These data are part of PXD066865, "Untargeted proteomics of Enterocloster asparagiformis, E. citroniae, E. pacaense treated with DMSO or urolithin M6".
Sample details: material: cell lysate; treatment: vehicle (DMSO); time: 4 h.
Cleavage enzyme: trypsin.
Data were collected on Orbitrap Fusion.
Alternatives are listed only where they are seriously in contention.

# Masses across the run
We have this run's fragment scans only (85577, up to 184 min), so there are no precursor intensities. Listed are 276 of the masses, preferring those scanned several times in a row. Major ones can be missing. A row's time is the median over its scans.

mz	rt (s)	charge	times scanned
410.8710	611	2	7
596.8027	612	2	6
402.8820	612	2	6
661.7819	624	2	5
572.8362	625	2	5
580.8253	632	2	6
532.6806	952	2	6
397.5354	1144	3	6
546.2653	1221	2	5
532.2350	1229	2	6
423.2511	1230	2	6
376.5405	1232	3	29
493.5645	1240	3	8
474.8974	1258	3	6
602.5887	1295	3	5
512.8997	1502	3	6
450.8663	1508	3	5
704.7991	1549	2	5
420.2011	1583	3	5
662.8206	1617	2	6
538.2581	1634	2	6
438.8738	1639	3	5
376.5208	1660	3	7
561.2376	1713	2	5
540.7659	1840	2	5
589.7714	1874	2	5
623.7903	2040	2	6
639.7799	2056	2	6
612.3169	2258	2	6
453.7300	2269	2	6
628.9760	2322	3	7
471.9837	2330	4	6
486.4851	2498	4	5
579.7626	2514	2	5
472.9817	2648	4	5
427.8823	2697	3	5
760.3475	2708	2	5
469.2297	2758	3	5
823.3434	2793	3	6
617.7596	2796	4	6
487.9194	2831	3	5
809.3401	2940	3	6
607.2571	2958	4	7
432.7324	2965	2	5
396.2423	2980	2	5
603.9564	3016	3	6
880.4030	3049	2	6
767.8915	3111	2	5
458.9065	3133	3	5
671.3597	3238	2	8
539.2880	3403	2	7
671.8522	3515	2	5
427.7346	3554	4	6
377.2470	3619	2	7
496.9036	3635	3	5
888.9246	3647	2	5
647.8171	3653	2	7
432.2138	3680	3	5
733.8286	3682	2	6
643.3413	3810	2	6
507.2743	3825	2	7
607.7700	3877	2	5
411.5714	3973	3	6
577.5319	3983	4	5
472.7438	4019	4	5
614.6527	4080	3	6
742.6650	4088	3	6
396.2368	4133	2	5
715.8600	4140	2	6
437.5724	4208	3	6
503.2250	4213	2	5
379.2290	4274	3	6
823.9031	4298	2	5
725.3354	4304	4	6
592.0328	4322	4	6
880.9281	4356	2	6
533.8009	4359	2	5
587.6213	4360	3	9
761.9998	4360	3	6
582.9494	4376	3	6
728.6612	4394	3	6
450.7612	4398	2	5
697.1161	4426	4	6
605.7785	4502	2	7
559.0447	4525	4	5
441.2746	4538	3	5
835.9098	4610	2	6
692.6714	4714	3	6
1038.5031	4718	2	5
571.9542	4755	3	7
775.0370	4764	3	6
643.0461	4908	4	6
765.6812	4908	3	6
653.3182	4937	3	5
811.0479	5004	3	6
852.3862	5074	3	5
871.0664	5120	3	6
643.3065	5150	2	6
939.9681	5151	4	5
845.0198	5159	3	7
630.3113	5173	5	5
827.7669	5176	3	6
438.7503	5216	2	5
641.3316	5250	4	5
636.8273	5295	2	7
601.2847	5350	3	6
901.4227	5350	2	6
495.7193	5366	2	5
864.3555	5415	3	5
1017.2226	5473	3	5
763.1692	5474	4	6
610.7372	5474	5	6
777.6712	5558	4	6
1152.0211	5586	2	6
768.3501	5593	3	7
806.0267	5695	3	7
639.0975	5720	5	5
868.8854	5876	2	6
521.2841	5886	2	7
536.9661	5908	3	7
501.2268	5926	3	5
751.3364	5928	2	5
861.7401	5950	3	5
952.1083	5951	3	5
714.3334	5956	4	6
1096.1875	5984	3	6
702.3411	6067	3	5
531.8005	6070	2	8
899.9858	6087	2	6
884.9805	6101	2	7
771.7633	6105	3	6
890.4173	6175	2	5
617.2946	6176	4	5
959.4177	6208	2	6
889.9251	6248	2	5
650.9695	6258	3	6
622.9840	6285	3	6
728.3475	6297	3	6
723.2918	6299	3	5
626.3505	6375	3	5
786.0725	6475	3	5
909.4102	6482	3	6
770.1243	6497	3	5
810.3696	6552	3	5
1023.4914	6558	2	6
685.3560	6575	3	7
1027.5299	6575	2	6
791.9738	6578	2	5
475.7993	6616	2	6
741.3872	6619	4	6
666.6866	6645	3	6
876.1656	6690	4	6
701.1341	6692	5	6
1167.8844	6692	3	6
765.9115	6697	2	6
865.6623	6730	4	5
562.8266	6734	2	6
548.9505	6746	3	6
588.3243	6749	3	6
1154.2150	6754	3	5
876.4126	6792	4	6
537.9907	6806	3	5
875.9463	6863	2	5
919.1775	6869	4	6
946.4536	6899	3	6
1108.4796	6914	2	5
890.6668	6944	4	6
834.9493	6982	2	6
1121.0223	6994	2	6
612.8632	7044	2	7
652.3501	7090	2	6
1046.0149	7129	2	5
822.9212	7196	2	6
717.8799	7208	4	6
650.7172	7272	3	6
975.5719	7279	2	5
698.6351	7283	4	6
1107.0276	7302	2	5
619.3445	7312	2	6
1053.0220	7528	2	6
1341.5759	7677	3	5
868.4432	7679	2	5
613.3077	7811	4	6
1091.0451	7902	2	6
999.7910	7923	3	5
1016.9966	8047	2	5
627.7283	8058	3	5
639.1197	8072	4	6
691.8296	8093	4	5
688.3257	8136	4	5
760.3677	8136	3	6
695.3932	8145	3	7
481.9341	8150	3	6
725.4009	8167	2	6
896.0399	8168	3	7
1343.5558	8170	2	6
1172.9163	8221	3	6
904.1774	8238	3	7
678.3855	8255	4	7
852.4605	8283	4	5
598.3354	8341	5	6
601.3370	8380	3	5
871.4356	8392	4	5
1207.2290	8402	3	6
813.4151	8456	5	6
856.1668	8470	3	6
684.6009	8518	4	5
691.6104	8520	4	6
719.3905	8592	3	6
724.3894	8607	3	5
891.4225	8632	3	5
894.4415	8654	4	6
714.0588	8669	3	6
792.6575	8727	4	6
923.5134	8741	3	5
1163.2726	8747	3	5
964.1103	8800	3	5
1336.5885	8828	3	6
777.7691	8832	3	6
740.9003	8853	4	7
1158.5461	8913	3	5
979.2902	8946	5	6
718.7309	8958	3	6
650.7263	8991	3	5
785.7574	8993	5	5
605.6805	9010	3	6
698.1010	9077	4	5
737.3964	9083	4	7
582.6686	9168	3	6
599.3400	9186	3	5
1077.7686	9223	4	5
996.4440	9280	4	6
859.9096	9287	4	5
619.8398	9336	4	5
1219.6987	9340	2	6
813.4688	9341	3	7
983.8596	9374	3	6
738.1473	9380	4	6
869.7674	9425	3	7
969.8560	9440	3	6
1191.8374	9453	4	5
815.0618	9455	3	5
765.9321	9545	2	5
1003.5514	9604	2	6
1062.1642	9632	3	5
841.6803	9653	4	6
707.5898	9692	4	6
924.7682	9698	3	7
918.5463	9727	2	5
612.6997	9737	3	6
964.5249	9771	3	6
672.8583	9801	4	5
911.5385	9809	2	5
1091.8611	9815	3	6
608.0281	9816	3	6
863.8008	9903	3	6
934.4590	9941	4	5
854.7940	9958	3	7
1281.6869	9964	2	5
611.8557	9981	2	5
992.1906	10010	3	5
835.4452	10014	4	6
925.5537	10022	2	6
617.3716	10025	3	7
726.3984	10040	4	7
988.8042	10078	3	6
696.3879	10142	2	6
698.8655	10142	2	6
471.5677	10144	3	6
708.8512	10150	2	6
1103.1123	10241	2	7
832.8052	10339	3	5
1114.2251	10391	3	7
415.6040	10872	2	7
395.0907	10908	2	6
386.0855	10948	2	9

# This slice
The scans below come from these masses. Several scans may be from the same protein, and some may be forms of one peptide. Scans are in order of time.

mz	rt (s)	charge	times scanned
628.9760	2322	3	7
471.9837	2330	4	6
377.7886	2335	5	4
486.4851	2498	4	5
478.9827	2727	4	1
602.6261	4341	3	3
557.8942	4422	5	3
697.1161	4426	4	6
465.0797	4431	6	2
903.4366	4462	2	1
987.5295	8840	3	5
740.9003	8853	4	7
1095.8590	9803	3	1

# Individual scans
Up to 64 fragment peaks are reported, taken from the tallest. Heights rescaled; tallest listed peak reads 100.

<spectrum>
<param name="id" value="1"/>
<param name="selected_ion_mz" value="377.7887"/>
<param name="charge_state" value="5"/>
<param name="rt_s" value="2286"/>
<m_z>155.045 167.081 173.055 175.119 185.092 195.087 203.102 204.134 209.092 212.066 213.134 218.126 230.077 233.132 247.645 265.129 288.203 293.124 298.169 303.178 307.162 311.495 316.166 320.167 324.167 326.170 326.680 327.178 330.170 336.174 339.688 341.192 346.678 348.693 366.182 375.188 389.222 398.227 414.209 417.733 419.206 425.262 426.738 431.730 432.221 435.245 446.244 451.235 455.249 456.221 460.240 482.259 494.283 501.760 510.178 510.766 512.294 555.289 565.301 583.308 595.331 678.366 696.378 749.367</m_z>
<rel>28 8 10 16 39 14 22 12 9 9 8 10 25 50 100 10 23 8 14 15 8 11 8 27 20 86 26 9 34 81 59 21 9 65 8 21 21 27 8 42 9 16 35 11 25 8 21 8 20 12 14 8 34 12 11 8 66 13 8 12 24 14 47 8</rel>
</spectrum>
Peak assignments: y2+ +GK 204.13 | y3+ +H 341.19 | y4+ +D 456.22 | y5+ +V 555.29 | y6++ +H 346.68 | y7+ +G 749.37 | y7++ 375.19 | y8++ +I 431.73 | y9++ +T 482.26 | y10++ +G 510.77 | y3-NH3+ 324.17 | y7-H2O++ 366.18 | y10-H2O++ 501.76
Sequence: NKPHC[+58.0055]NIGTIGHVDHGK - fairly confident, 90%
Protein: Elongation factor Tu (tuf, A0A3E2VS70, Enterocloster citroniae)

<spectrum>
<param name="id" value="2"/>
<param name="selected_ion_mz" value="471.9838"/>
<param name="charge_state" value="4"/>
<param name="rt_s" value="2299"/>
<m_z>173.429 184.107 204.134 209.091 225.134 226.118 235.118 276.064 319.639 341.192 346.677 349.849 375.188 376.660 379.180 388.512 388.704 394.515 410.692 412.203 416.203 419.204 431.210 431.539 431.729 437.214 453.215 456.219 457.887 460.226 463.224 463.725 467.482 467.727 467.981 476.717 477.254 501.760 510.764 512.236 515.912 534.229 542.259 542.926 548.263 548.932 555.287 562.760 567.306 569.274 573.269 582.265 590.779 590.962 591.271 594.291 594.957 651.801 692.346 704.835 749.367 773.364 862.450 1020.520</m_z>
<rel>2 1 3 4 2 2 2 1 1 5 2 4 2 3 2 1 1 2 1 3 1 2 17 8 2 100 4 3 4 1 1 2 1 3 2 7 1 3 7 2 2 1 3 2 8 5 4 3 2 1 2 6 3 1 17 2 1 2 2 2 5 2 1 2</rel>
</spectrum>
Same neutral mass as scan 1, in a different charge state and at about the same time. Shared peaks include scan 1's y3+, y4+, y5+, y6++, y7+, y7++, y8++ and y10++.
Peak assignments: y2+ +GK 204.13 | y3+ +H 341.19 | y4+ +D 456.22 | y5+ +V 555.29 | y6+ +H 692.35 | y6++ 346.68 | y7+ +G 749.37 | y7++ 375.19 | y8+ +I 862.45 | y8++ 431.73 | y10+ +GT 1020.52 | y10++ 510.76 | y11++ +I 567.31 | y13++ +C[+58.0055]N 704.84 | y14++ +H 773.36 | y14+++ 515.91 | y15+++ +P 548.26 | y16+++ +K 590.96 | b4+ 477.25 | b5++ +C[+58.0055] 319.64 | b6++ +N 376.66 | b9++ +IGT 512.24 | y10-H2O++ 501.76 | b2-H2O+ 225.13 | b2-NH3+ 226.12 | b4-NH3+ 460.23 | precursor-H2O++++ 467.48 | precursor-NH3++++ 467.73 | precursor-NH3++++ M+1 467.98
Sequence: NKPHC[+58.0055]NIGTIGHVDHGK - fairly confident, 90%
Protein: Elongation factor Tu (tuf, A0A3E2VS70, Enterocloster citroniae)

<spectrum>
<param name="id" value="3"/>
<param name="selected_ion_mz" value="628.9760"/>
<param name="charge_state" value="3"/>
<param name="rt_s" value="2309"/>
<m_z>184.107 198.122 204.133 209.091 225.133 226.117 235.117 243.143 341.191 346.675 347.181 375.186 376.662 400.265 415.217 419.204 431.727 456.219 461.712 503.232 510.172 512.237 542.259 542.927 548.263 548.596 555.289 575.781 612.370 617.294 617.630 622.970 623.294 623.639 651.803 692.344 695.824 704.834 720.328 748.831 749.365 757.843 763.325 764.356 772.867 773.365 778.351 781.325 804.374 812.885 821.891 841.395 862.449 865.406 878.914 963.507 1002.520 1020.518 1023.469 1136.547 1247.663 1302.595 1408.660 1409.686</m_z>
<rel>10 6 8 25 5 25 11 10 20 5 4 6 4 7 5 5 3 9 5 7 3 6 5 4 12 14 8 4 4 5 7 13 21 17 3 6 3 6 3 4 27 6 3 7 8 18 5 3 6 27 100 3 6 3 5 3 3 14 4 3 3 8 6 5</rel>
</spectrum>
The same neutral mass as scan 2, at another charge and at about the same time. The peaks in common include that scan's y7+, y7++, y8+, y8++, y10+, y13++, y14++ and y15+++.
Peak assignments: y2+ +GK 204.13 | y3+ +H 341.19 | y4+ +D 456.22 | y5+ +V 555.29 | y6+ +H 692.34 | y6++ 346.68 | y7+ +G 749.37 | y7++ 375.19 | y8+ +I 862.45 | y8++ 431.73 | y9+ +T 963.51 | y10+ +G 1020.52 | y12+ +NI 1247.66 | y13+ +C[+58.0055] 1408.66 | y13++ 704.83 | y14++ +H 773.37 | y15++ +P 821.89 | y15+++ 548.26 | b2+ +NK 243.14 | b6++ 376.66 | b7+ +I 865.41 | b8++ +G 461.71 | b9+ +T 1023.47 | b9++ 512.24 | b10+ +I 1136.55 | b14++ 772.87 | b15++ +H 841.40 | y10-H2O+ 1002.52 | y13-H2O++ 695.82 | y15-H2O++ 812.89 | b2-H2O+ 225.13 | b2-NH3+ 226.12 | b9-H2O++ 503.23 | b14-NH3++ 764.36 | precursor-H2O+++ 622.97 | precursor-NH3+++ 623.29 | internal-PH 235.12 | internal-PHC[+58.0055]N 510.17 | y15+++ M+1 548.60
Sequence: NKPHC[+58.0055]NIGTIGHVDHGK - fairly confident, 90%
Protein: Elongation factor Tu (tuf, A0A3E2VS70, Enterocloster citroniae)

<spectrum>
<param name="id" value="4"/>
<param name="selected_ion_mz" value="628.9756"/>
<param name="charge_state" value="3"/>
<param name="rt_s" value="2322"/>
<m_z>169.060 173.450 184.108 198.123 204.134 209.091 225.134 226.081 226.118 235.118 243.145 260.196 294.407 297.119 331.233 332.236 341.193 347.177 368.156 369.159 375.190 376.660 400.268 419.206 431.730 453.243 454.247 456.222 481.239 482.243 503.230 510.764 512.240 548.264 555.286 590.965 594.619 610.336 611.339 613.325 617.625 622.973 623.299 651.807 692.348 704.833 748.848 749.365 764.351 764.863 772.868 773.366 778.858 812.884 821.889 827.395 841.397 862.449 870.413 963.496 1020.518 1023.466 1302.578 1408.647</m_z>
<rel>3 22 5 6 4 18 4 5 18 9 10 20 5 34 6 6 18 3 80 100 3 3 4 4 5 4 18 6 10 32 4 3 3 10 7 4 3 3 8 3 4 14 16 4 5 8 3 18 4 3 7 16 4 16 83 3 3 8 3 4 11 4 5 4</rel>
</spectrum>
The same neutral mass as scan 2, at another charge and at about the same time. Shared peaks include that scan's y7++, y8+, y8++, y10+, y10++, y13++, y14++ and y15+++.
Peak assignments: y2+ +GK 204.13 | y3+ +H 341.19 | y4+ +D 456.22 | y5+ +V 555.29 | y6+ +H 692.35 | y7+ +G 749.37 | y7++ 375.19 | y8+ +I 862.45 | y8++ 431.73 | y9+ +T 963.50 | y10+ +G 1020.52 | y10++ 510.76 | y13+ +C[+58.0055]NI 1408.65 | y13++ 704.83 | y14++ +H 773.37 | y15++ +P 821.89 | y15+++ 548.26 | b2+ +NK 243.15 | b6++ 376.66 | b9+ +IGT 1023.47 | b9++ 512.24 | b14++ 772.87 | b15++ +H 841.40 | y15-H2O++ 812.88 | b2-H2O+ 225.13 | b2-NH3+ 226.12 | b9-H2O++ 503.23 | b14-NH3++ 764.35 | precursor-H2O+++ 622.97 | precursor-NH3+++ 623.30 | internal-PH 235.12
Sequence: NKPHC[+58.0055]NIGTIGHVDHGK - fairly confident, 90%
Protein: Elongation factor Tu (tuf, A0A3E2VS70, Enterocloster citroniae)

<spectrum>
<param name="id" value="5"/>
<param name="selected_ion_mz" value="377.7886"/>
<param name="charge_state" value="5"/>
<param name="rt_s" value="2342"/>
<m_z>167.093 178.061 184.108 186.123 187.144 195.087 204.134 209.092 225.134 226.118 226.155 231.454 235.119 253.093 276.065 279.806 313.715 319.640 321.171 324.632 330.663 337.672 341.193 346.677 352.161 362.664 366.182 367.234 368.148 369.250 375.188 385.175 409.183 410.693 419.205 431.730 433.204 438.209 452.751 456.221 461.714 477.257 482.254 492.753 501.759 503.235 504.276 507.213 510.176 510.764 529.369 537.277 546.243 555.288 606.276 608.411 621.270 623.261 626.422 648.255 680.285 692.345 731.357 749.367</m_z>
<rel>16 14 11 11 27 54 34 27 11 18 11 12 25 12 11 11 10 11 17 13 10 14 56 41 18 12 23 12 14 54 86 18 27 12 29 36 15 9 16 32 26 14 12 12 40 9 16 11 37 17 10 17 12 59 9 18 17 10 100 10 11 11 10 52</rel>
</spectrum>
The same neutral mass as scan 3, in a different charge state. Shared peaks include that scan's y3+, y4+, y5+, y6+, y6++, y7+, y7++ and y8++.
Peak assignments: y2+ +GK 204.13 | y3+ +H 341.19 | y4+ +D 456.22 | y5+ +V 555.29 | y6+ +H 692.35 | y6++ 346.68 | y6+++ 231.45 | y7+ +G 749.37 | y7++ 375.19 | y8++ +I 431.73 | y9++ +T 482.25 | y10++ +G 510.76 | b4+ 477.26 | b5++ +C[+58.0055] 319.64 | b7++ +NI 433.20 | b8++ +G 461.71 | y2-H2O+ 186.12 | y4-H2O+ 438.21 | y5-H2O+ 537.28 | y6-H2O++ 337.67 | y7-H2O+ 731.36 | y7-H2O++ 366.18 | y10-H2O++ 501.76 | b2-H2O+ 225.13 | b2-NH3+ 226.12 | b6-NH3++ 368.15 | b9-H2O++ 503.24 | internal-GH-CO 167.09 | internal-GH 195.09 | internal-KP 226.16 | internal-PH 235.12 | internal-DH 253.09 | internal-C[+58.0055]N 276.07 | internal-HVD 352.16 | internal-GHVD 409.18 | internal-PHC[+58.0055]N 510.18 | internal-PHC[+58.0055]NI 623.26 | internal-PHC[+58.0055]NIG 680.29
Sequence: NKPHC[+58.0055]NIGTIGHVDHGK - fairly confident, 90%
Protein: Elongation factor Tu (tuf, A0A3E2VS70, Enterocloster citroniae)

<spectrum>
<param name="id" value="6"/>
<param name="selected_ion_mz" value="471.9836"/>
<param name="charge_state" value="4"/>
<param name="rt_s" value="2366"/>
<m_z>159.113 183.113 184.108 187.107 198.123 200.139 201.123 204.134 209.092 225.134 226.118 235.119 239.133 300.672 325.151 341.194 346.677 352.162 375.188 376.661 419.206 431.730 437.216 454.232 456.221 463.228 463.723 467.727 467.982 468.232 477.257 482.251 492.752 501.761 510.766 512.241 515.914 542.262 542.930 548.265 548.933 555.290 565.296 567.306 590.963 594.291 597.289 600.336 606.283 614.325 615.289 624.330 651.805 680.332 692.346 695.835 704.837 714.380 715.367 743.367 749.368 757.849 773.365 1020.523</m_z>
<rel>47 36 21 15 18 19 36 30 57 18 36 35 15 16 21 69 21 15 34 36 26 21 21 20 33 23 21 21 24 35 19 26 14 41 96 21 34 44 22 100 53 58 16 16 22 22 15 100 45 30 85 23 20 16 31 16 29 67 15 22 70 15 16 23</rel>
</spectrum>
The same neutral mass as scan 4, in a different charge state. Recurring here: that scan's y7+, y7++, y8++, y10+, y10++, y13++, y14++ and y15+++.
Peak assignments: y2+ +GK 204.13 | y3+ +H 341.19 | y4+ +D 456.22 | y5+ +V 555.29 | y6+ +H 692.35 | y6++ 346.68 | y7+ +G 749.37 | y7++ 375.19 | y8++ +I 431.73 | y9++ +T 482.25 | y10+ +G 1020.52 | y10++ 510.77 | y11++ +I 567.31 | y12++ +N 624.33 | y13++ +C[+58.0055] 704.84 | y14++ +H 773.37 | y14+++ 515.91 | y15+++ +P 548.27 | y16+++ +K 590.96 | b4+ 477.26 | b4++ 239.13 | b6++ +C[+58.0055]N 376.66 | b9++ +IGT 512.24 | b11++ +IG 597.29 | y2-NH3+ 187.11 | y10-H2O++ 501.76 | y13-H2O++ 695.84 | b2-H2O+ 225.13 | b2-NH3+ 226.12 | precursor-NH3++++ 467.73 | internal-PH 235.12 | internal-HVD 352.16 | precursor-NH3++++ M+1 467.98 | precursor-NH3++++ M+2 468.23
Sequence: NKPHC[+58.0055]NIGTIGHVDHGK - fairly confident, 90%
Protein: Elongation factor Tu (tuf, A0A3E2VS70, Enterocloster citroniae)

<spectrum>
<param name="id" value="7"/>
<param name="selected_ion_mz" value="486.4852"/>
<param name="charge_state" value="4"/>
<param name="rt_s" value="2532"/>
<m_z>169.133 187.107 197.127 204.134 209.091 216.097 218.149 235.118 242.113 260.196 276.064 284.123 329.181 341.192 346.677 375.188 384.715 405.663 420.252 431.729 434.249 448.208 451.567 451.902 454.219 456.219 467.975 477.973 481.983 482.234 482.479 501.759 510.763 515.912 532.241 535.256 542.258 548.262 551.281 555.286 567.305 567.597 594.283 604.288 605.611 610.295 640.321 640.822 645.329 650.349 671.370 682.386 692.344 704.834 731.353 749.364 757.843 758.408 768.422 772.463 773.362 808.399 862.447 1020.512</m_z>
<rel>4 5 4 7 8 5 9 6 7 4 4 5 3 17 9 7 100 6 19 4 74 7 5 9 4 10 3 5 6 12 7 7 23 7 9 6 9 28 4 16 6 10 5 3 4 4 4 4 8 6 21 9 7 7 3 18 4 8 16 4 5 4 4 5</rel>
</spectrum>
Peak assignments: y2+ +GK 204.13 | y3+ +H 341.19 | y4+ +D 456.22 | y5+ +V 555.29 | y6+ +H 692.34 | y6++ 346.68 | y7+ +G 749.36 | y7++ 375.19 | y8+ +I 862.45 | y8++ 431.73 | y10+ +GT 1020.51 | y10++ 510.76 | y11++ +I 567.31 | y13++ +C[+58.0055]N 704.83 | y14++ +H 773.36 | y14+++ 515.91 | y15+++ +P 548.26 | y16+++ +K[+58.0055] 610.30 | b4+ 535.26 | b6++ +C[+58.0055]N 405.66 | y2-NH3+ 187.11 | y7-H2O+ 731.35 | y10-H2O++ 501.76 | b2-NH3+ 284.12 | precursor-H2O++++ 481.98 | internal-GTIG 329.18 | precursor-H2O++++ M+1 482.23
Sequence: NK[+58.0055]PHC[+58.0055]NIGTIGHVDHGK - tentative, 40%
Protein: Elongation factor Tu (tuf, A0A3E2VS70, Enterocloster citroniae), if the peptide is right

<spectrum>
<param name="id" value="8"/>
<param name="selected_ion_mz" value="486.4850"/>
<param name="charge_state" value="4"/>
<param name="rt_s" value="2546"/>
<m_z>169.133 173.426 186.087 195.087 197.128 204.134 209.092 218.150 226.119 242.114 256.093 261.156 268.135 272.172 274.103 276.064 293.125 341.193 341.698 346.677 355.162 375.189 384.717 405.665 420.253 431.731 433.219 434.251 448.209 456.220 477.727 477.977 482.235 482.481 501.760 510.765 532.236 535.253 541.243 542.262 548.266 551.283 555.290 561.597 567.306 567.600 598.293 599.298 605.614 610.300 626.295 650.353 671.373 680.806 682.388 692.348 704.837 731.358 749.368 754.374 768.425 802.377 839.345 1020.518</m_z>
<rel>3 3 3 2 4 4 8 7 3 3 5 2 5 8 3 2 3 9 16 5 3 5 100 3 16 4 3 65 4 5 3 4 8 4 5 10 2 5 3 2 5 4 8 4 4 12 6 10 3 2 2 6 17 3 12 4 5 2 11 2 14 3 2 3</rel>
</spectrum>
Peak assignments: y2+ +GK 204.13 | y3+ +H 341.19 | y4+ +D 456.22 | y5+ +V 555.29 | y6+ +H 692.35 | y6++ 346.68 | y7+ +G 749.37 | y7++ 375.19 | y8++ +I 431.73 | y10+ +GT 1020.52 | y10++ 510.77 | y11++ +I 567.31 | y13++ +C[+58.0055]N 704.84 | y15+++ +PH 548.27 | y16+++ +K[+58.0055] 610.30 | b4++ 268.14 | b6++ +C[+58.0055]N 405.67 | b9++ +IGT 541.24 | b11++ +IG 626.30 | y7-H2O+ 731.36 | y10-H2O++ 501.76 | b9-H2O++ 532.24 | precursor-NH3++++ 482.24
Sequence: NK[+58.0055]PHC[+58.0055]NIGTIGHVDHGK - doubtful, 30%
Protein: Elongation factor Tu (tuf, A0A3E2VS70, Enterocloster citroniae), if the peptide is right

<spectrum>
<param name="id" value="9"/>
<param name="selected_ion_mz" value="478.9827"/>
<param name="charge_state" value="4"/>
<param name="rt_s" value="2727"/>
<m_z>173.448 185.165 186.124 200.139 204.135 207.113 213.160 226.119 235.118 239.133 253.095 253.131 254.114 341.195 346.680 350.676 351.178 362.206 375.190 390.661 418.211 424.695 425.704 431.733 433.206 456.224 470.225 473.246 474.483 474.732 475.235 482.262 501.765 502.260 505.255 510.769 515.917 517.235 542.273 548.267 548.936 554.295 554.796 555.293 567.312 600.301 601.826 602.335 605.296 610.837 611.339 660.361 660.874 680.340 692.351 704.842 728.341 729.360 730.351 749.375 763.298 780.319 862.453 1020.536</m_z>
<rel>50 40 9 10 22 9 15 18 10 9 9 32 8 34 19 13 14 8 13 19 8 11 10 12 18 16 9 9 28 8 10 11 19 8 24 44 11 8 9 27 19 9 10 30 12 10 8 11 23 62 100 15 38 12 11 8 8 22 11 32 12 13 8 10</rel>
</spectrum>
Peak assignments: y2+ +GK 204.14 | y3+ +H 341.20 | y4+ +D 456.22 | y5+ +V 555.29 | y6+ +H 692.35 | y6++ 346.68 | y7+ +G 749.38 | y7++ 375.19 | y8+ +I 862.45 | y8++ 431.73 | y9++ +T 482.26 | y10+ +G 1020.54 | y10++ 510.77 | y11++ +I 567.31 | y13++ +C[+58.0055]N 704.84 | y13+++ 470.23 | y14+++ +H 515.92 | y15+++ +P 548.27 | b4+ 505.26 | b4++ 253.13 | b6+ +C[+58.0055]N 780.32 | b6++ 390.66 | b13++ 729.36 | y2-H2O+ 186.12 | y10-H2O++ 501.77 | y10-NH3++ 502.26 | b2-NH3+ 254.11 | b9-H2O++ 517.24 | precursor-H2O++++ 474.48 | precursor-NH3++++ 474.73 | internal-DH 253.10
Sequence: [+27.9949]-NKPHC[+58.0055]NIGTIGHVDHGK - doubtful, 35%
Protein: Elongation factor Tu (tuf, A0A3E2VS70, Enterocloster citroniae), if the peptide is right

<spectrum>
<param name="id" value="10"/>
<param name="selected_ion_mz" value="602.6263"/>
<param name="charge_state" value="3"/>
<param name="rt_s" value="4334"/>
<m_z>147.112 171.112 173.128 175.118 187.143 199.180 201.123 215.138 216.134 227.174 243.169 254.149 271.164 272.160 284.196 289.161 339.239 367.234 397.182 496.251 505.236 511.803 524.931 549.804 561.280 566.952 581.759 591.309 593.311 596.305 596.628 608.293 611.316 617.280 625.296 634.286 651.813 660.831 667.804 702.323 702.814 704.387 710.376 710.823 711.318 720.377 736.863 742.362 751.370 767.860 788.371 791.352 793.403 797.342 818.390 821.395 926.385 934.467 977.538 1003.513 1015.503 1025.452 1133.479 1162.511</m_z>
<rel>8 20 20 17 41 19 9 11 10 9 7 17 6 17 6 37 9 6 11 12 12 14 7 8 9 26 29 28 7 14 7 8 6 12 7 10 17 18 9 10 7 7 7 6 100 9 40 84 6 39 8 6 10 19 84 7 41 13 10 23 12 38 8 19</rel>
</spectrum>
Peak assignments: y1+ +R 175.12 | y2+ +N 289.16 | y4+ +TN(deam) 505.24 | y5+ +E 634.29 | y6+ +Y 797.34 | y7+ +E 926.39 | y8+ +V 1025.45 | y9+ +H 1162.51 | y9++ 581.76 | y10++ +A 617.28 | y11++ +T 667.80 | y12++ +S 711.32 | y13++ +I 767.86 | y14++ +T 818.39 | b2+ +GI 171.11 | b3+ +T 272.16 | b3-H2O+ 254.15 | b4-H2O+ 367.23 | precursor-H2O+++ 596.63 | internal-IS-CO 173.13 | internal-IT-CO 187.14 | internal-IS 201.12 | internal-IT 215.14 | internal-STAH 397.18
Sequence: GITISTAHVEYETN(deam)NR - fairly confident, 95%
Protein: a variant or close relative of Elongation factor Tu (tuf, A0A3E2VS70, Enterocloster citroniae)

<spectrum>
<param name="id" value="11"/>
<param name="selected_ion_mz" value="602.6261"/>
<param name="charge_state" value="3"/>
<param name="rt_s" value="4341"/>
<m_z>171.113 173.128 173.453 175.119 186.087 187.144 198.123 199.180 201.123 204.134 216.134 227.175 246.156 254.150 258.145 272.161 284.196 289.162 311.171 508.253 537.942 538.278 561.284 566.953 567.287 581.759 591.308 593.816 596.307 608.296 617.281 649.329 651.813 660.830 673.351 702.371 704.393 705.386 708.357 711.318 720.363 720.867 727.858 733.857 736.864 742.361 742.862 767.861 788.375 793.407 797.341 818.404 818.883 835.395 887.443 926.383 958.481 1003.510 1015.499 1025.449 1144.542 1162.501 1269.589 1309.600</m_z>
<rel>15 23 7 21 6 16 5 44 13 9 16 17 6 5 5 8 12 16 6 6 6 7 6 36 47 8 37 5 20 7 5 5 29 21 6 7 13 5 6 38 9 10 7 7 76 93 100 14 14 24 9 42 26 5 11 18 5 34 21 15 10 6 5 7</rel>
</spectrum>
The same precursor as scan 10 and at about the same time. Shared peaks include that scan's y6+, y7+, y8+, y9+, y9++, y10++, y12++ and y13++.
Peak assignments: y1+ +R 175.12 | y2+ +N 289.16 | y6+ 797.34 | y7+ +E 926.38 | y8+ +V 1025.45 | y9+ +H 1162.50 | y9++ 581.76 | y10++ +A 617.28 | y12++ +ST 711.32 | y13++ +I 767.86 | b2+ +GI 171.11 | b3+ +T 272.16 | b3-H2O+ 254.15
Sequence: GITISTAHVEYETN(deam)NR - leaning, 80%; else GITISTAHVEYETNN(deam)R - doubtful, 10%
Protein: a variant or close relative of Elongation factor Tu (tuf, A0A3E2VS70, Enterocloster citroniae)

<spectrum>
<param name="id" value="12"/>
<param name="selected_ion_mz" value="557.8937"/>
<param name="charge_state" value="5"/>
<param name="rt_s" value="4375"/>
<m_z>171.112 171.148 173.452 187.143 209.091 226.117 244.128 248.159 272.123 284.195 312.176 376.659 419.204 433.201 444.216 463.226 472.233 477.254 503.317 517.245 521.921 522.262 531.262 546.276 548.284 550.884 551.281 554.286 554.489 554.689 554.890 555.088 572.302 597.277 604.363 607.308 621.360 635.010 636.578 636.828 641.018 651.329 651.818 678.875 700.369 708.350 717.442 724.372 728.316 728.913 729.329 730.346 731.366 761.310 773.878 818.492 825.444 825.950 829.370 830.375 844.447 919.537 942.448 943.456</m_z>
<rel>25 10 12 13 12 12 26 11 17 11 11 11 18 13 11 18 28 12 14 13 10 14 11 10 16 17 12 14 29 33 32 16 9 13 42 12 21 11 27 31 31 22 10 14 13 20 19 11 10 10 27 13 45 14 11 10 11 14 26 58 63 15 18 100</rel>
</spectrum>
Against scan 5, this peptide measures about 900.53 Da heavier. Recurring here: scan 5's b4+ and b7++. Moved by the same mass, divided by the ion's charge: that scan's y7++ to 825.44 (y16++ here).
Peak assignments: y2+ +TK 248.16 | y5+ +AAI 503.32 | y6+ +T 604.36 | y7+ +L 717.44 | y8+ +T 818.49 | y9+ +T 919.54 | y12++ +HGK 621.36 | y13++ +D 678.88 | y16++ +GHV 825.44 | y19+++ +GTI 641.02 | b4+ 477.25 | b6++ +C[+58.0055]N 376.66 | b7++ +I 433.20 | b12+++ 444.22 | b2-NH3+ 226.12 | precursor-H2O^5 554.29 | precursor-NH3^5 554.49 | internal-TAA 244.13 | precursor-NH3^5 M+1 554.69 | precursor-NH3^5 M+2 554.89 | precursor-NH3^5 M+3 555.09 | y16++ M+1 825.95
Sequence: NKPHC[+58.0055]NIGTIGHVDHGKTTLTAAITK - fairly confident, 90%
Protein: Elongation factor Tu (tuf, A0A3E2VS70, Enterocloster citroniae)

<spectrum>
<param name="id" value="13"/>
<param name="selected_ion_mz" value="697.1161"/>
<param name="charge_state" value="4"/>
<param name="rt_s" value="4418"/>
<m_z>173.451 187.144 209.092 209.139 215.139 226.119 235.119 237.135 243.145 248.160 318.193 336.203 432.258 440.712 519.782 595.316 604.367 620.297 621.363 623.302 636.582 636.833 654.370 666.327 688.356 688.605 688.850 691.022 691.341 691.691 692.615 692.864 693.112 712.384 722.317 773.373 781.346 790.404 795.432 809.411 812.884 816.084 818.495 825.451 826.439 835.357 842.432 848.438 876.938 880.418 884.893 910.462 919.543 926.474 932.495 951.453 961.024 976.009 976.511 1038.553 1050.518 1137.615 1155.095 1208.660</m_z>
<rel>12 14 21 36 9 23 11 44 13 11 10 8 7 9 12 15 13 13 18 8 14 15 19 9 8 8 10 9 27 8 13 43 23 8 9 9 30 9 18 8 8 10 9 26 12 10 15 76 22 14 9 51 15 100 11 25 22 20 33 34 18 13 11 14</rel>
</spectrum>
The same neutral mass as scan 12, in a different charge state. Recurring here: that scan's y2+, y6+, y8+, y9+, y12++ and y16++.
Peak assignments: y2+ +TK 248.16 | y6+ 604.37 | y8+ +TL 818.50 | y9+ +T 919.54 | y12++ +HGK 621.36 | y16++ 825.45 | y19++ +GTI 961.02 | y22++ +C[+58.0055]NI 1155.10 | y23+++ +H 816.08 | y24+++ +P 848.44 | y24++++ 636.58 | b2+ +NK 243.15 | b2-NH3+ 226.12 | precursor-H2O++++ 692.62 | precursor-NH3++++ 692.86 | y24++++ M+1 636.83 | precursor-NH3++++ M+1 693.11
Sequence: NKPHC[+58.0055]NIGTIGHVDHGKTTLTAAITK - fairly confident, 90%
Protein: Elongation factor Tu (tuf, A0A3E2VS70, Enterocloster citroniae)

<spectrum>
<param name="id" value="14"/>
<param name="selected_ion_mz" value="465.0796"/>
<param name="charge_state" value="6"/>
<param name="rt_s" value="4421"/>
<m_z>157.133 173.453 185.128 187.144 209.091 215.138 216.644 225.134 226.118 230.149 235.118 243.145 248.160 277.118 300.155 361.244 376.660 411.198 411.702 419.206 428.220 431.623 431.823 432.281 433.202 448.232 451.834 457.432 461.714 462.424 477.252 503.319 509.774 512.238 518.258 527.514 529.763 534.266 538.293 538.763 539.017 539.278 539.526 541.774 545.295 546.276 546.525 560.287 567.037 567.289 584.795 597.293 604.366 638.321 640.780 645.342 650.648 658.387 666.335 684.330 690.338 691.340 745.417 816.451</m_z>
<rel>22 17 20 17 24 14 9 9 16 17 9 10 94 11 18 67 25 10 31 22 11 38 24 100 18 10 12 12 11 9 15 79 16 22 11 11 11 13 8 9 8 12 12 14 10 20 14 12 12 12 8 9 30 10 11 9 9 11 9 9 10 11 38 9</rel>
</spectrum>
The same neutral mass as scan 13, at another charge and at about the same time. The peaks in common include that scan's b2+, y2+ and y6+.
Peak assignments: y2+ +TK 248.16 | y3+ +I 361.24 | y4+ +A 432.28 | y4++ 216.64 | y5+ +A 503.32 | y6+ +T 604.37 | b2+ +NK 243.15 | b4+ +PH 477.25 | b6++ +C[+58.0055]N 376.66 | b7++ +I 433.20 | b8++ +G 461.71 | b9++ +T 512.24 | b11++ +IG 597.29 | b19+++ 690.34 | y2-H2O+ 230.15 | y16-H2O++ 816.45 | b2-H2O+ 225.13 | b2-NH3+ 226.12 | internal-AI-CO 157.13 | internal-AI 185.13 | internal-TI-CO 187.14 | internal-TI 215.14 | internal-PH 235.12
Sequence: NKPHC[+58.0055]NIGTIGHVDHGKTTLTAAITK - fairly confident, 90%
Protein: Elongation factor Tu (tuf, A0A3E2VS70, Enterocloster citroniae)

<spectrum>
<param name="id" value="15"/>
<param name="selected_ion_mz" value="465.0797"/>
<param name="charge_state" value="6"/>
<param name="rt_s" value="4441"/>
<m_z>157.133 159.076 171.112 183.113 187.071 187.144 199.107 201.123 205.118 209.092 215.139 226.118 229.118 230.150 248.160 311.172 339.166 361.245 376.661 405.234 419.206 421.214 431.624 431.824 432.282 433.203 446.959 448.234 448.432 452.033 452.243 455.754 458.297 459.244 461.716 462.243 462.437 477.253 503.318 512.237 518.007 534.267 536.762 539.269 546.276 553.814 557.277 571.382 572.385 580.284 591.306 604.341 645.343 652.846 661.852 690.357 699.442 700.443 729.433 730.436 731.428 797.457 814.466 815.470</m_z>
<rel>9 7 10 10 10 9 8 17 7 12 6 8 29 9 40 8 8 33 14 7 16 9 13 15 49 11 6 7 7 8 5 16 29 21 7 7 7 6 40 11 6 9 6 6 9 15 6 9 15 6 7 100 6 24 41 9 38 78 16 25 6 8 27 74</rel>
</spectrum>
The same precursor as scan 14 and at about the same time. The peaks in common include scan 14's b6++, b7++, b8++, b9++, y2+, y3+, y4+ and y5+.
Peak assignments: y2+ +TK 248.16 | y3+ +I 361.25 | y4+ +A 432.28 | y5+ +A 503.32 | b4+ 477.25 | b6++ +C[+58.0055]N 376.66 | b7++ +I 433.20 | b8++ +G 461.72 | b9++ +T 512.24 | y2-H2O+ 230.15 | y7-H2O+ 699.44 | b2-NH3+ 226.12 | b4-H2O+ 459.24 | precursor-NH3^6 462.24
Sequence: NKPHC[+58.0055]NIGTIGHVDHGKTTLTAAITK - fairly confident, 90%
Protein: Elongation factor Tu (tuf, A0A3E2VS70, Enterocloster citroniae)

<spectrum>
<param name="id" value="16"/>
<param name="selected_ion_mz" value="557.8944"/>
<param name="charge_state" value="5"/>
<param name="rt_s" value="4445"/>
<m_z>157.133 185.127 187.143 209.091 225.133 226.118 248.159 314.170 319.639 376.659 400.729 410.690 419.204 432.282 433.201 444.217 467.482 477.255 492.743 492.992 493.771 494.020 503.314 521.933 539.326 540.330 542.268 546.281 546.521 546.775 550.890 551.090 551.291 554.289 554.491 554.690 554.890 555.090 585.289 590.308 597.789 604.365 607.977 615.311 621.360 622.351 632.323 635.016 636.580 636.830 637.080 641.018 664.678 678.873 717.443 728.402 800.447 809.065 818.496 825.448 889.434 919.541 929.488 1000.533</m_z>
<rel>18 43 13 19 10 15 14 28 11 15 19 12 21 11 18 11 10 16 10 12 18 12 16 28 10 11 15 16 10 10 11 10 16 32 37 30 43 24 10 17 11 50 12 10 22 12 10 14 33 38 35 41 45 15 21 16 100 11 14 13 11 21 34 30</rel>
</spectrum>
Same neutral mass as scan 13, in a different charge state and at about the same time. Recurring here: scan 13's y2+, y6+, y8+, y9+, y12++ and y16++.
Peak assignments: y2+ +TK 248.16 | y4+ +AI 432.28 | y5+ +A 503.31 | y6+ +T 604.37 | y7+ +L 717.44 | y8+ +T 818.50 | y9+ +T 919.54 | y12++ +HGK 621.36 | y13++ +D 678.87 | y14++ +V 728.40 | y16++ +GH 825.45 | y19+++ +GTI 641.02 | b4+ 477.26 | b5++ +C[+58.0055] 319.64 | b6++ +N 376.66 | b7++ +I 433.20 | b12+++ 444.22 | b23+++ 809.07 | b2-H2O+ 225.13 | b2-NH3+ 226.12 | precursor-H2O^5 554.29 | precursor-NH3^5 554.49 | precursor-NH3^5 M+1 554.69 | precursor-NH3^5 M+2 554.89 | precursor-NH3^5 M+3 555.09
Sequence: NKPHC[+58.0055]NIGTIGHVDHGKTTLTAAITK - fairly confident, 90%
Protein: Elongation factor Tu (tuf, A0A3E2VS70, Enterocloster citroniae)

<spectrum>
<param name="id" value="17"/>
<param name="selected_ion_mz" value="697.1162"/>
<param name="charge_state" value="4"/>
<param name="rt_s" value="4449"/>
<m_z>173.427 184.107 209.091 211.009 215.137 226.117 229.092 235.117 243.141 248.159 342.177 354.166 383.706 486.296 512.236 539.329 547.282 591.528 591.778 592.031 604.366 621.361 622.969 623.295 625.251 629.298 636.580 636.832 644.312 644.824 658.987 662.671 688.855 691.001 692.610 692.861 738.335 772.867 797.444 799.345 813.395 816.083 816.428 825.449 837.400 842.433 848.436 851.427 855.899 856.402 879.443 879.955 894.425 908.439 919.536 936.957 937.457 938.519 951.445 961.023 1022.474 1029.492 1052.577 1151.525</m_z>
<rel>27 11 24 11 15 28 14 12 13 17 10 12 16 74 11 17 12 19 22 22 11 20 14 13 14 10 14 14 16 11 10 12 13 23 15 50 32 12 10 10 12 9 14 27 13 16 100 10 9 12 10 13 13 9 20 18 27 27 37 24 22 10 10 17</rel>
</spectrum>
Same neutral mass as scan 16, in a different charge state and at about the same time. Shared peaks include that scan's y2+, y6+, y9+, y12++ and y16++.
Peak assignments: y2+ +TK 248.16 | y6+ 604.37 | y9+ +TTL 919.54 | y12++ +HGK 621.36 | y16++ 825.45 | y19++ +GTI 961.02 | y23+++ 816.08 | y24+++ +P 848.44 | y24++++ 636.58 | b2+ +NK 243.14 | b9++ 512.24 | b14++ 772.87 | b17+++ +HGK 622.97 | y5-NH3+ 486.30 | b2-NH3+ 226.12 | precursor-H2O++++ 692.61 | precursor-NH3++++ 692.86 | y24++++ M+1 636.83
Sequence: NKPHC[+58.0055]NIGTIGHVDHGKTTLTAAITK - fairly confident, 90%
Protein: Elongation factor Tu (tuf, A0A3E2VS70, Enterocloster citroniae)

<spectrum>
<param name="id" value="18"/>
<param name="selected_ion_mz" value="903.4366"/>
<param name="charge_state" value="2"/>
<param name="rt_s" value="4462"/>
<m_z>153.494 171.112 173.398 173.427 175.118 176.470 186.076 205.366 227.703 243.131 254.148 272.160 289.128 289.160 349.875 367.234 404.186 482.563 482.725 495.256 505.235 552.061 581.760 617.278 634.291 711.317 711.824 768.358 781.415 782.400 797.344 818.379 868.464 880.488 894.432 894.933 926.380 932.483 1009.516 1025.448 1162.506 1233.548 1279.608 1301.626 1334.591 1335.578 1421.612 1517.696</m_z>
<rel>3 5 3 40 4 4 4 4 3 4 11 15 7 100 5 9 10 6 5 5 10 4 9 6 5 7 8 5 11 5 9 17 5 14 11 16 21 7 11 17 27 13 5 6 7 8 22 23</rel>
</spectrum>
Same neutral mass as scan 10, in a different charge state, but 2 min later. Shared peaks include that scan's y6+, y7+, y8+, y9+, y9++, y10++, y12++ and y14++.
Peak assignments: y1+ +R 175.12 | y2+ +N 289.16 | y3+ +N(deam) 404.19 | y4+ +T 505.24 | y6+ +YE 797.34 | y7+ +E 926.38 | y8+ +V 1025.45 | y9+ +H 1162.51 | y9++ 581.76 | y10+ +A 1233.55 | y10++ 617.28 | y11+ +T 1334.59 | y12+ +S 1421.61 | y12++ 711.32 | y14++ +TI 818.38 | b2+ +GI 171.11 | b3+ +T 272.16 | b8+ 781.42 | b9+ +V 880.49 | b10+ +E 1009.52 | b12+ +YE 1301.63 | b14+ +TN(deam) 1517.70 | b3-H2O+ 254.15 | b4-H2O+ 367.23 | precursor-H2O++ 894.43 | precursor-NH3++ 894.93 | y12++ M+1 711.82
Sequence: GITISTAHVEYETN(deam)NR - confident, 99%
Protein: a variant or close relative of Elongation factor Tu (tuf, A0A3E2VS70, Enterocloster citroniae)

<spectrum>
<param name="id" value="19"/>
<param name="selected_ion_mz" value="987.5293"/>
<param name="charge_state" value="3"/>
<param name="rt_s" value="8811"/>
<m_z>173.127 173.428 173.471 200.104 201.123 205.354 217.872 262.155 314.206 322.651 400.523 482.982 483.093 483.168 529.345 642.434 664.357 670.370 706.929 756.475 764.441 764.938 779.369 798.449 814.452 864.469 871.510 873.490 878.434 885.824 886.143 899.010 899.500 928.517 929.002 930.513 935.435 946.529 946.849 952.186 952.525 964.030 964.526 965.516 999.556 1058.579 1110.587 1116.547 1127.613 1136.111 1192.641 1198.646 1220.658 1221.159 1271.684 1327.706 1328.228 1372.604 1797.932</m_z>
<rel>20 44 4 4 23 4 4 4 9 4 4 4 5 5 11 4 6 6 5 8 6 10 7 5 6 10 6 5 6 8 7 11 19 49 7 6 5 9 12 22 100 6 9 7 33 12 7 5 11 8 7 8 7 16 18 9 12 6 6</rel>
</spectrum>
Peak assignments: y5+ 529.35 | y6+ +I 642.43 | y7+ +N 756.48 | y8+ +D 871.51 | y9+ +G 928.52 | y10+ +A 999.56 | y11+ +Q 1127.61 | y12+ +A 1198.65 | y13+ +E 1327.71 | y13++ 664.36 | y17++ 899.01 | b2+ +TV 201.12 | b3+ +I 314.21 | y11-NH3+ 1110.59 | a2+ 173.13
Sequence: TVITGIEM(ox)FRKLLDEAQAGDNIGALLR - fairly confident, 90%
Protein: a variant or close relative of Elongation factor Tu (tuf, A0A3E2VS70, Enterocloster citroniae)

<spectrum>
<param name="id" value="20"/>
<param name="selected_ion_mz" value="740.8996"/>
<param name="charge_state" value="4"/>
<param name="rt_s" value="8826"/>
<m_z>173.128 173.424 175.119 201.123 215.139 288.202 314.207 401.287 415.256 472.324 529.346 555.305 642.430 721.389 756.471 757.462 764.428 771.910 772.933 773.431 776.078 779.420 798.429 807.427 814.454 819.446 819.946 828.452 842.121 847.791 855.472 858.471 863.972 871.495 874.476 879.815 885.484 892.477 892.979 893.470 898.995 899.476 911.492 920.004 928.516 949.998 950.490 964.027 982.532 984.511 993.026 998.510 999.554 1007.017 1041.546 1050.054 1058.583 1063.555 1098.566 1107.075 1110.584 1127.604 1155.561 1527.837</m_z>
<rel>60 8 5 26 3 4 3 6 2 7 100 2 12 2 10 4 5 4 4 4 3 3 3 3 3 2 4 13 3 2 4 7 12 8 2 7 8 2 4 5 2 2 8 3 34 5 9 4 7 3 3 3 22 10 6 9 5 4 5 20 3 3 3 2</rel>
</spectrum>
Same neutral mass as scan 19, at another charge and at about the same time. Shared peaks include that scan's y5+, y6+, y7+, y8+, y9+, y10+, y11+ and y17++.
Peak assignments: y1+ +R 175.12 | y2+ +L 288.20 | y3+ +L 401.29 | y4+ +A 472.32 | y5+ +G 529.35 | y6+ +I 642.43 | y7+ +N 756.47 | y8+ +D 871.50 | y9+ +G 928.52 | y10+ +A 999.55 | y11+ +Q 1127.60 | y17++ 899.00 | b2+ +TV 201.12 | b3+ +I 314.21 | b4+ +T 415.26 | y9-NH3+ 911.49 | y10-NH3+ 982.53 | y11-NH3+ 1110.58 | y11-H2O++ 555.31 | a2+ 173.13 | internal-IT 215.14
Sequence: TVITGIEM(ox)FRKLLDEAQAGDNIGALLR - confident, 99%
Protein: a variant or close relative of Elongation factor Tu (tuf, A0A3E2VS70, Enterocloster citroniae)

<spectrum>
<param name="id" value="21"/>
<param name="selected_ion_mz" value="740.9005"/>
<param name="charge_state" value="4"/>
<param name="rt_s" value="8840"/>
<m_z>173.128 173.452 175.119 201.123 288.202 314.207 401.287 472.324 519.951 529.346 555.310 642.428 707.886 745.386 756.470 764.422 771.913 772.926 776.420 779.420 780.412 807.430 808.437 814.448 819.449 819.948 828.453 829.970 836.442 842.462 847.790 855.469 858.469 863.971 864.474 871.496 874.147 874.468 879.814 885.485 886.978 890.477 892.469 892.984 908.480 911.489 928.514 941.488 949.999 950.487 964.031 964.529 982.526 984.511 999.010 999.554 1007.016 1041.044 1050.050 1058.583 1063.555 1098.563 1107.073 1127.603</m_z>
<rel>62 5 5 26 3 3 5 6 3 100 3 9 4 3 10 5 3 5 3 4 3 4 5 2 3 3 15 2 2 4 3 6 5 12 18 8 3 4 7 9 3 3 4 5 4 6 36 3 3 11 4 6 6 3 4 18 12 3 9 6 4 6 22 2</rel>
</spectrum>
The same precursor as scan 20 and at about the same time. Shared peaks include that scan's y4+, y5+, y6+, y7+, y8+, y9+, y10+ and y11+.
Peak assignments: y1+ +R 175.12 | y2+ +L 288.20 | y3+ +L 401.29 | y4+ +A 472.32 | y5+ +G 529.35 | y6+ +I 642.43 | y7+ +N 756.47 | y8+ +D 871.50 | y9+ +G 928.51 | y10+ +A 999.55 | y11+ +Q 1127.60 | b2+ +TV 201.12 | b3+ +I 314.21 | y9-NH3+ 911.49 | y10-NH3+ 982.53 | y11-H2O++ 555.31 | y17-NH3++ 890.48 | b14-H2O++ 808.44 | b16-H2O++ 908.48 | a2+ 173.13
Sequence: TVITGIEM(ox)FRKLLDEAQAGDNIGALLR - confident, 99%
Protein: a variant or close relative of Elongation factor Tu (tuf, A0A3E2VS70, Enterocloster citroniae)

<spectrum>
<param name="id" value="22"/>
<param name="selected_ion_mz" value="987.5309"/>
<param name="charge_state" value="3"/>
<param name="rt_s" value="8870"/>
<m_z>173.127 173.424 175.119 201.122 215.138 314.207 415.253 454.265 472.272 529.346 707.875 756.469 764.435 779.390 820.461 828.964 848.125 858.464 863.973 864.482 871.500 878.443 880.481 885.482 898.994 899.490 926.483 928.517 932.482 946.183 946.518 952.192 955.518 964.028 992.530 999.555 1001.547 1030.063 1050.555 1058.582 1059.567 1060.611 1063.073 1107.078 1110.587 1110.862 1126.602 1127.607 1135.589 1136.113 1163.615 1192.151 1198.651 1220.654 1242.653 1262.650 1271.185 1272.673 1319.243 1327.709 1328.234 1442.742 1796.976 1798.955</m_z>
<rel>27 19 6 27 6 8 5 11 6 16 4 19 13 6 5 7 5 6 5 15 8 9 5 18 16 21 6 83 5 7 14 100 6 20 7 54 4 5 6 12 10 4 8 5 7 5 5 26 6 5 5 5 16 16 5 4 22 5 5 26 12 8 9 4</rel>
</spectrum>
Same neutral mass as scan 20, in a different charge state. The peaks in common include that scan's y1+, y5+, y7+, y8+, y9+, y10+, y11+ and y17++.
Peak assignments: y1+ +R 175.12 | y5+ 529.35 | y7+ +NI 756.47 | y8+ +D 871.50 | y9+ +G 928.52 | y10+ +A 999.56 | y11+ +Q 1127.61 | y12+ +A 1198.65 | y13+ +E 1327.71 | y17+ 1796.98 | y17++ 898.99 | b2+ +TV 201.12 | b3+ +I 314.21 | b4+ +T 415.25 | b5+ +G 472.27 | y11-NH3+ 1110.59 | b5-H2O+ 454.27 | a2+ 173.13 | internal-IT 215.14 | y17++ M+1 899.49
Sequence: TVITGIEM(ox)FRKLLDEAQAGDNIGALLR - confident, 99%
Protein: a variant or close relative of Elongation factor Tu (tuf, A0A3E2VS70, Enterocloster citroniae)

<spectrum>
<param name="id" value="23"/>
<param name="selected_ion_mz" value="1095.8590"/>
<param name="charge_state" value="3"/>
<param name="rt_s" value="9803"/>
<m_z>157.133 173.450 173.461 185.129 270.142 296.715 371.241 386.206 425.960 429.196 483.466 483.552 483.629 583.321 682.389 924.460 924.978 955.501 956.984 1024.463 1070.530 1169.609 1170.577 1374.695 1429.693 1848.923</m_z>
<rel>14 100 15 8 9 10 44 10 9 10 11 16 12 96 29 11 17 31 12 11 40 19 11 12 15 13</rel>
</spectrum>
Peak assignments: y3+ +PVR 371.24 | y5+ +PD 583.32 | y6+ +V 682.39 | y8+ +SW 955.50 | y9+ +D 1070.53 | b2+ +AL 185.13 | b4+ +ED 429.20 | a2+ 157.13
Sequence: ALEDPTSEWGDKVLELM(ox)DAVDSWVPDPVR - fairly confident, 90%
Protein: a variant or close relative of Elongation factor Tu (tuf, A0A3E2VS70, Enterocloster citroniae)

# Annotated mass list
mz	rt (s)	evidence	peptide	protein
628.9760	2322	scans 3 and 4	NKPHC[+58.0055]NIGTIGHVDHGK	tuf
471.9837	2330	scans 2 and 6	NKPHC[+58.0055]NIGTIGHVDHGK	tuf
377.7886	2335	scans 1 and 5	NKPHC[+58.0055]NIGTIGHVDHGK	tuf
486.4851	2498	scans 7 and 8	NK[+58.0055]PHC[+58.0055]NIGTIGHVDHGK (only a guess)	tuf, if the peptide is right
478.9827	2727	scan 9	[+27.9949]-NKPHC[+58.0055]NIGTIGHVDHGK (only a guess)	tuf, if the peptide is right
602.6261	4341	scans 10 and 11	GITISTAHVEYETN(deam)NR	a variant or close relative of tuf
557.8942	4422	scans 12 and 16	NKPHC[+58.0055]NIGTIGHVDHGKTTLTAAITK	tuf
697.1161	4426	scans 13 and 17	NKPHC[+58.0055]NIGTIGHVDHGKTTLTAAITK	tuf
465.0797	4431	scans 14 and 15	NKPHC[+58.0055]NIGTIGHVDHGKTTLTAAITK	tuf
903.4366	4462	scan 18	GITISTAHVEYETN(deam)NR	a variant or close relative of tuf
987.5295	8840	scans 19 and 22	TVITGIEM(ox)FRKLLDEAQAGDNIGALLR	a variant or close relative of tuf
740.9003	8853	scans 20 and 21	TVITGIEM(ox)FRKLLDEAQAGDNIGALLR	a variant or close relative of tuf
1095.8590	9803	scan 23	ALEDPTSEWGDKVLELM(ox)DAVDSWVPDPVR	a variant or close relative of tuf

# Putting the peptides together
- Scans 1, 2, 3, 4, 5, 6, 10, 11, 12, 13, 14, 15, 16, 17, 18, 19, 20, 21, 22 and 23: 5 peptides of Elongation factor Tu (tuf, A0A3E2VS70, Enterocloster citroniae) or of its close relatives. Scans 7, 8 and 9 may belong here too.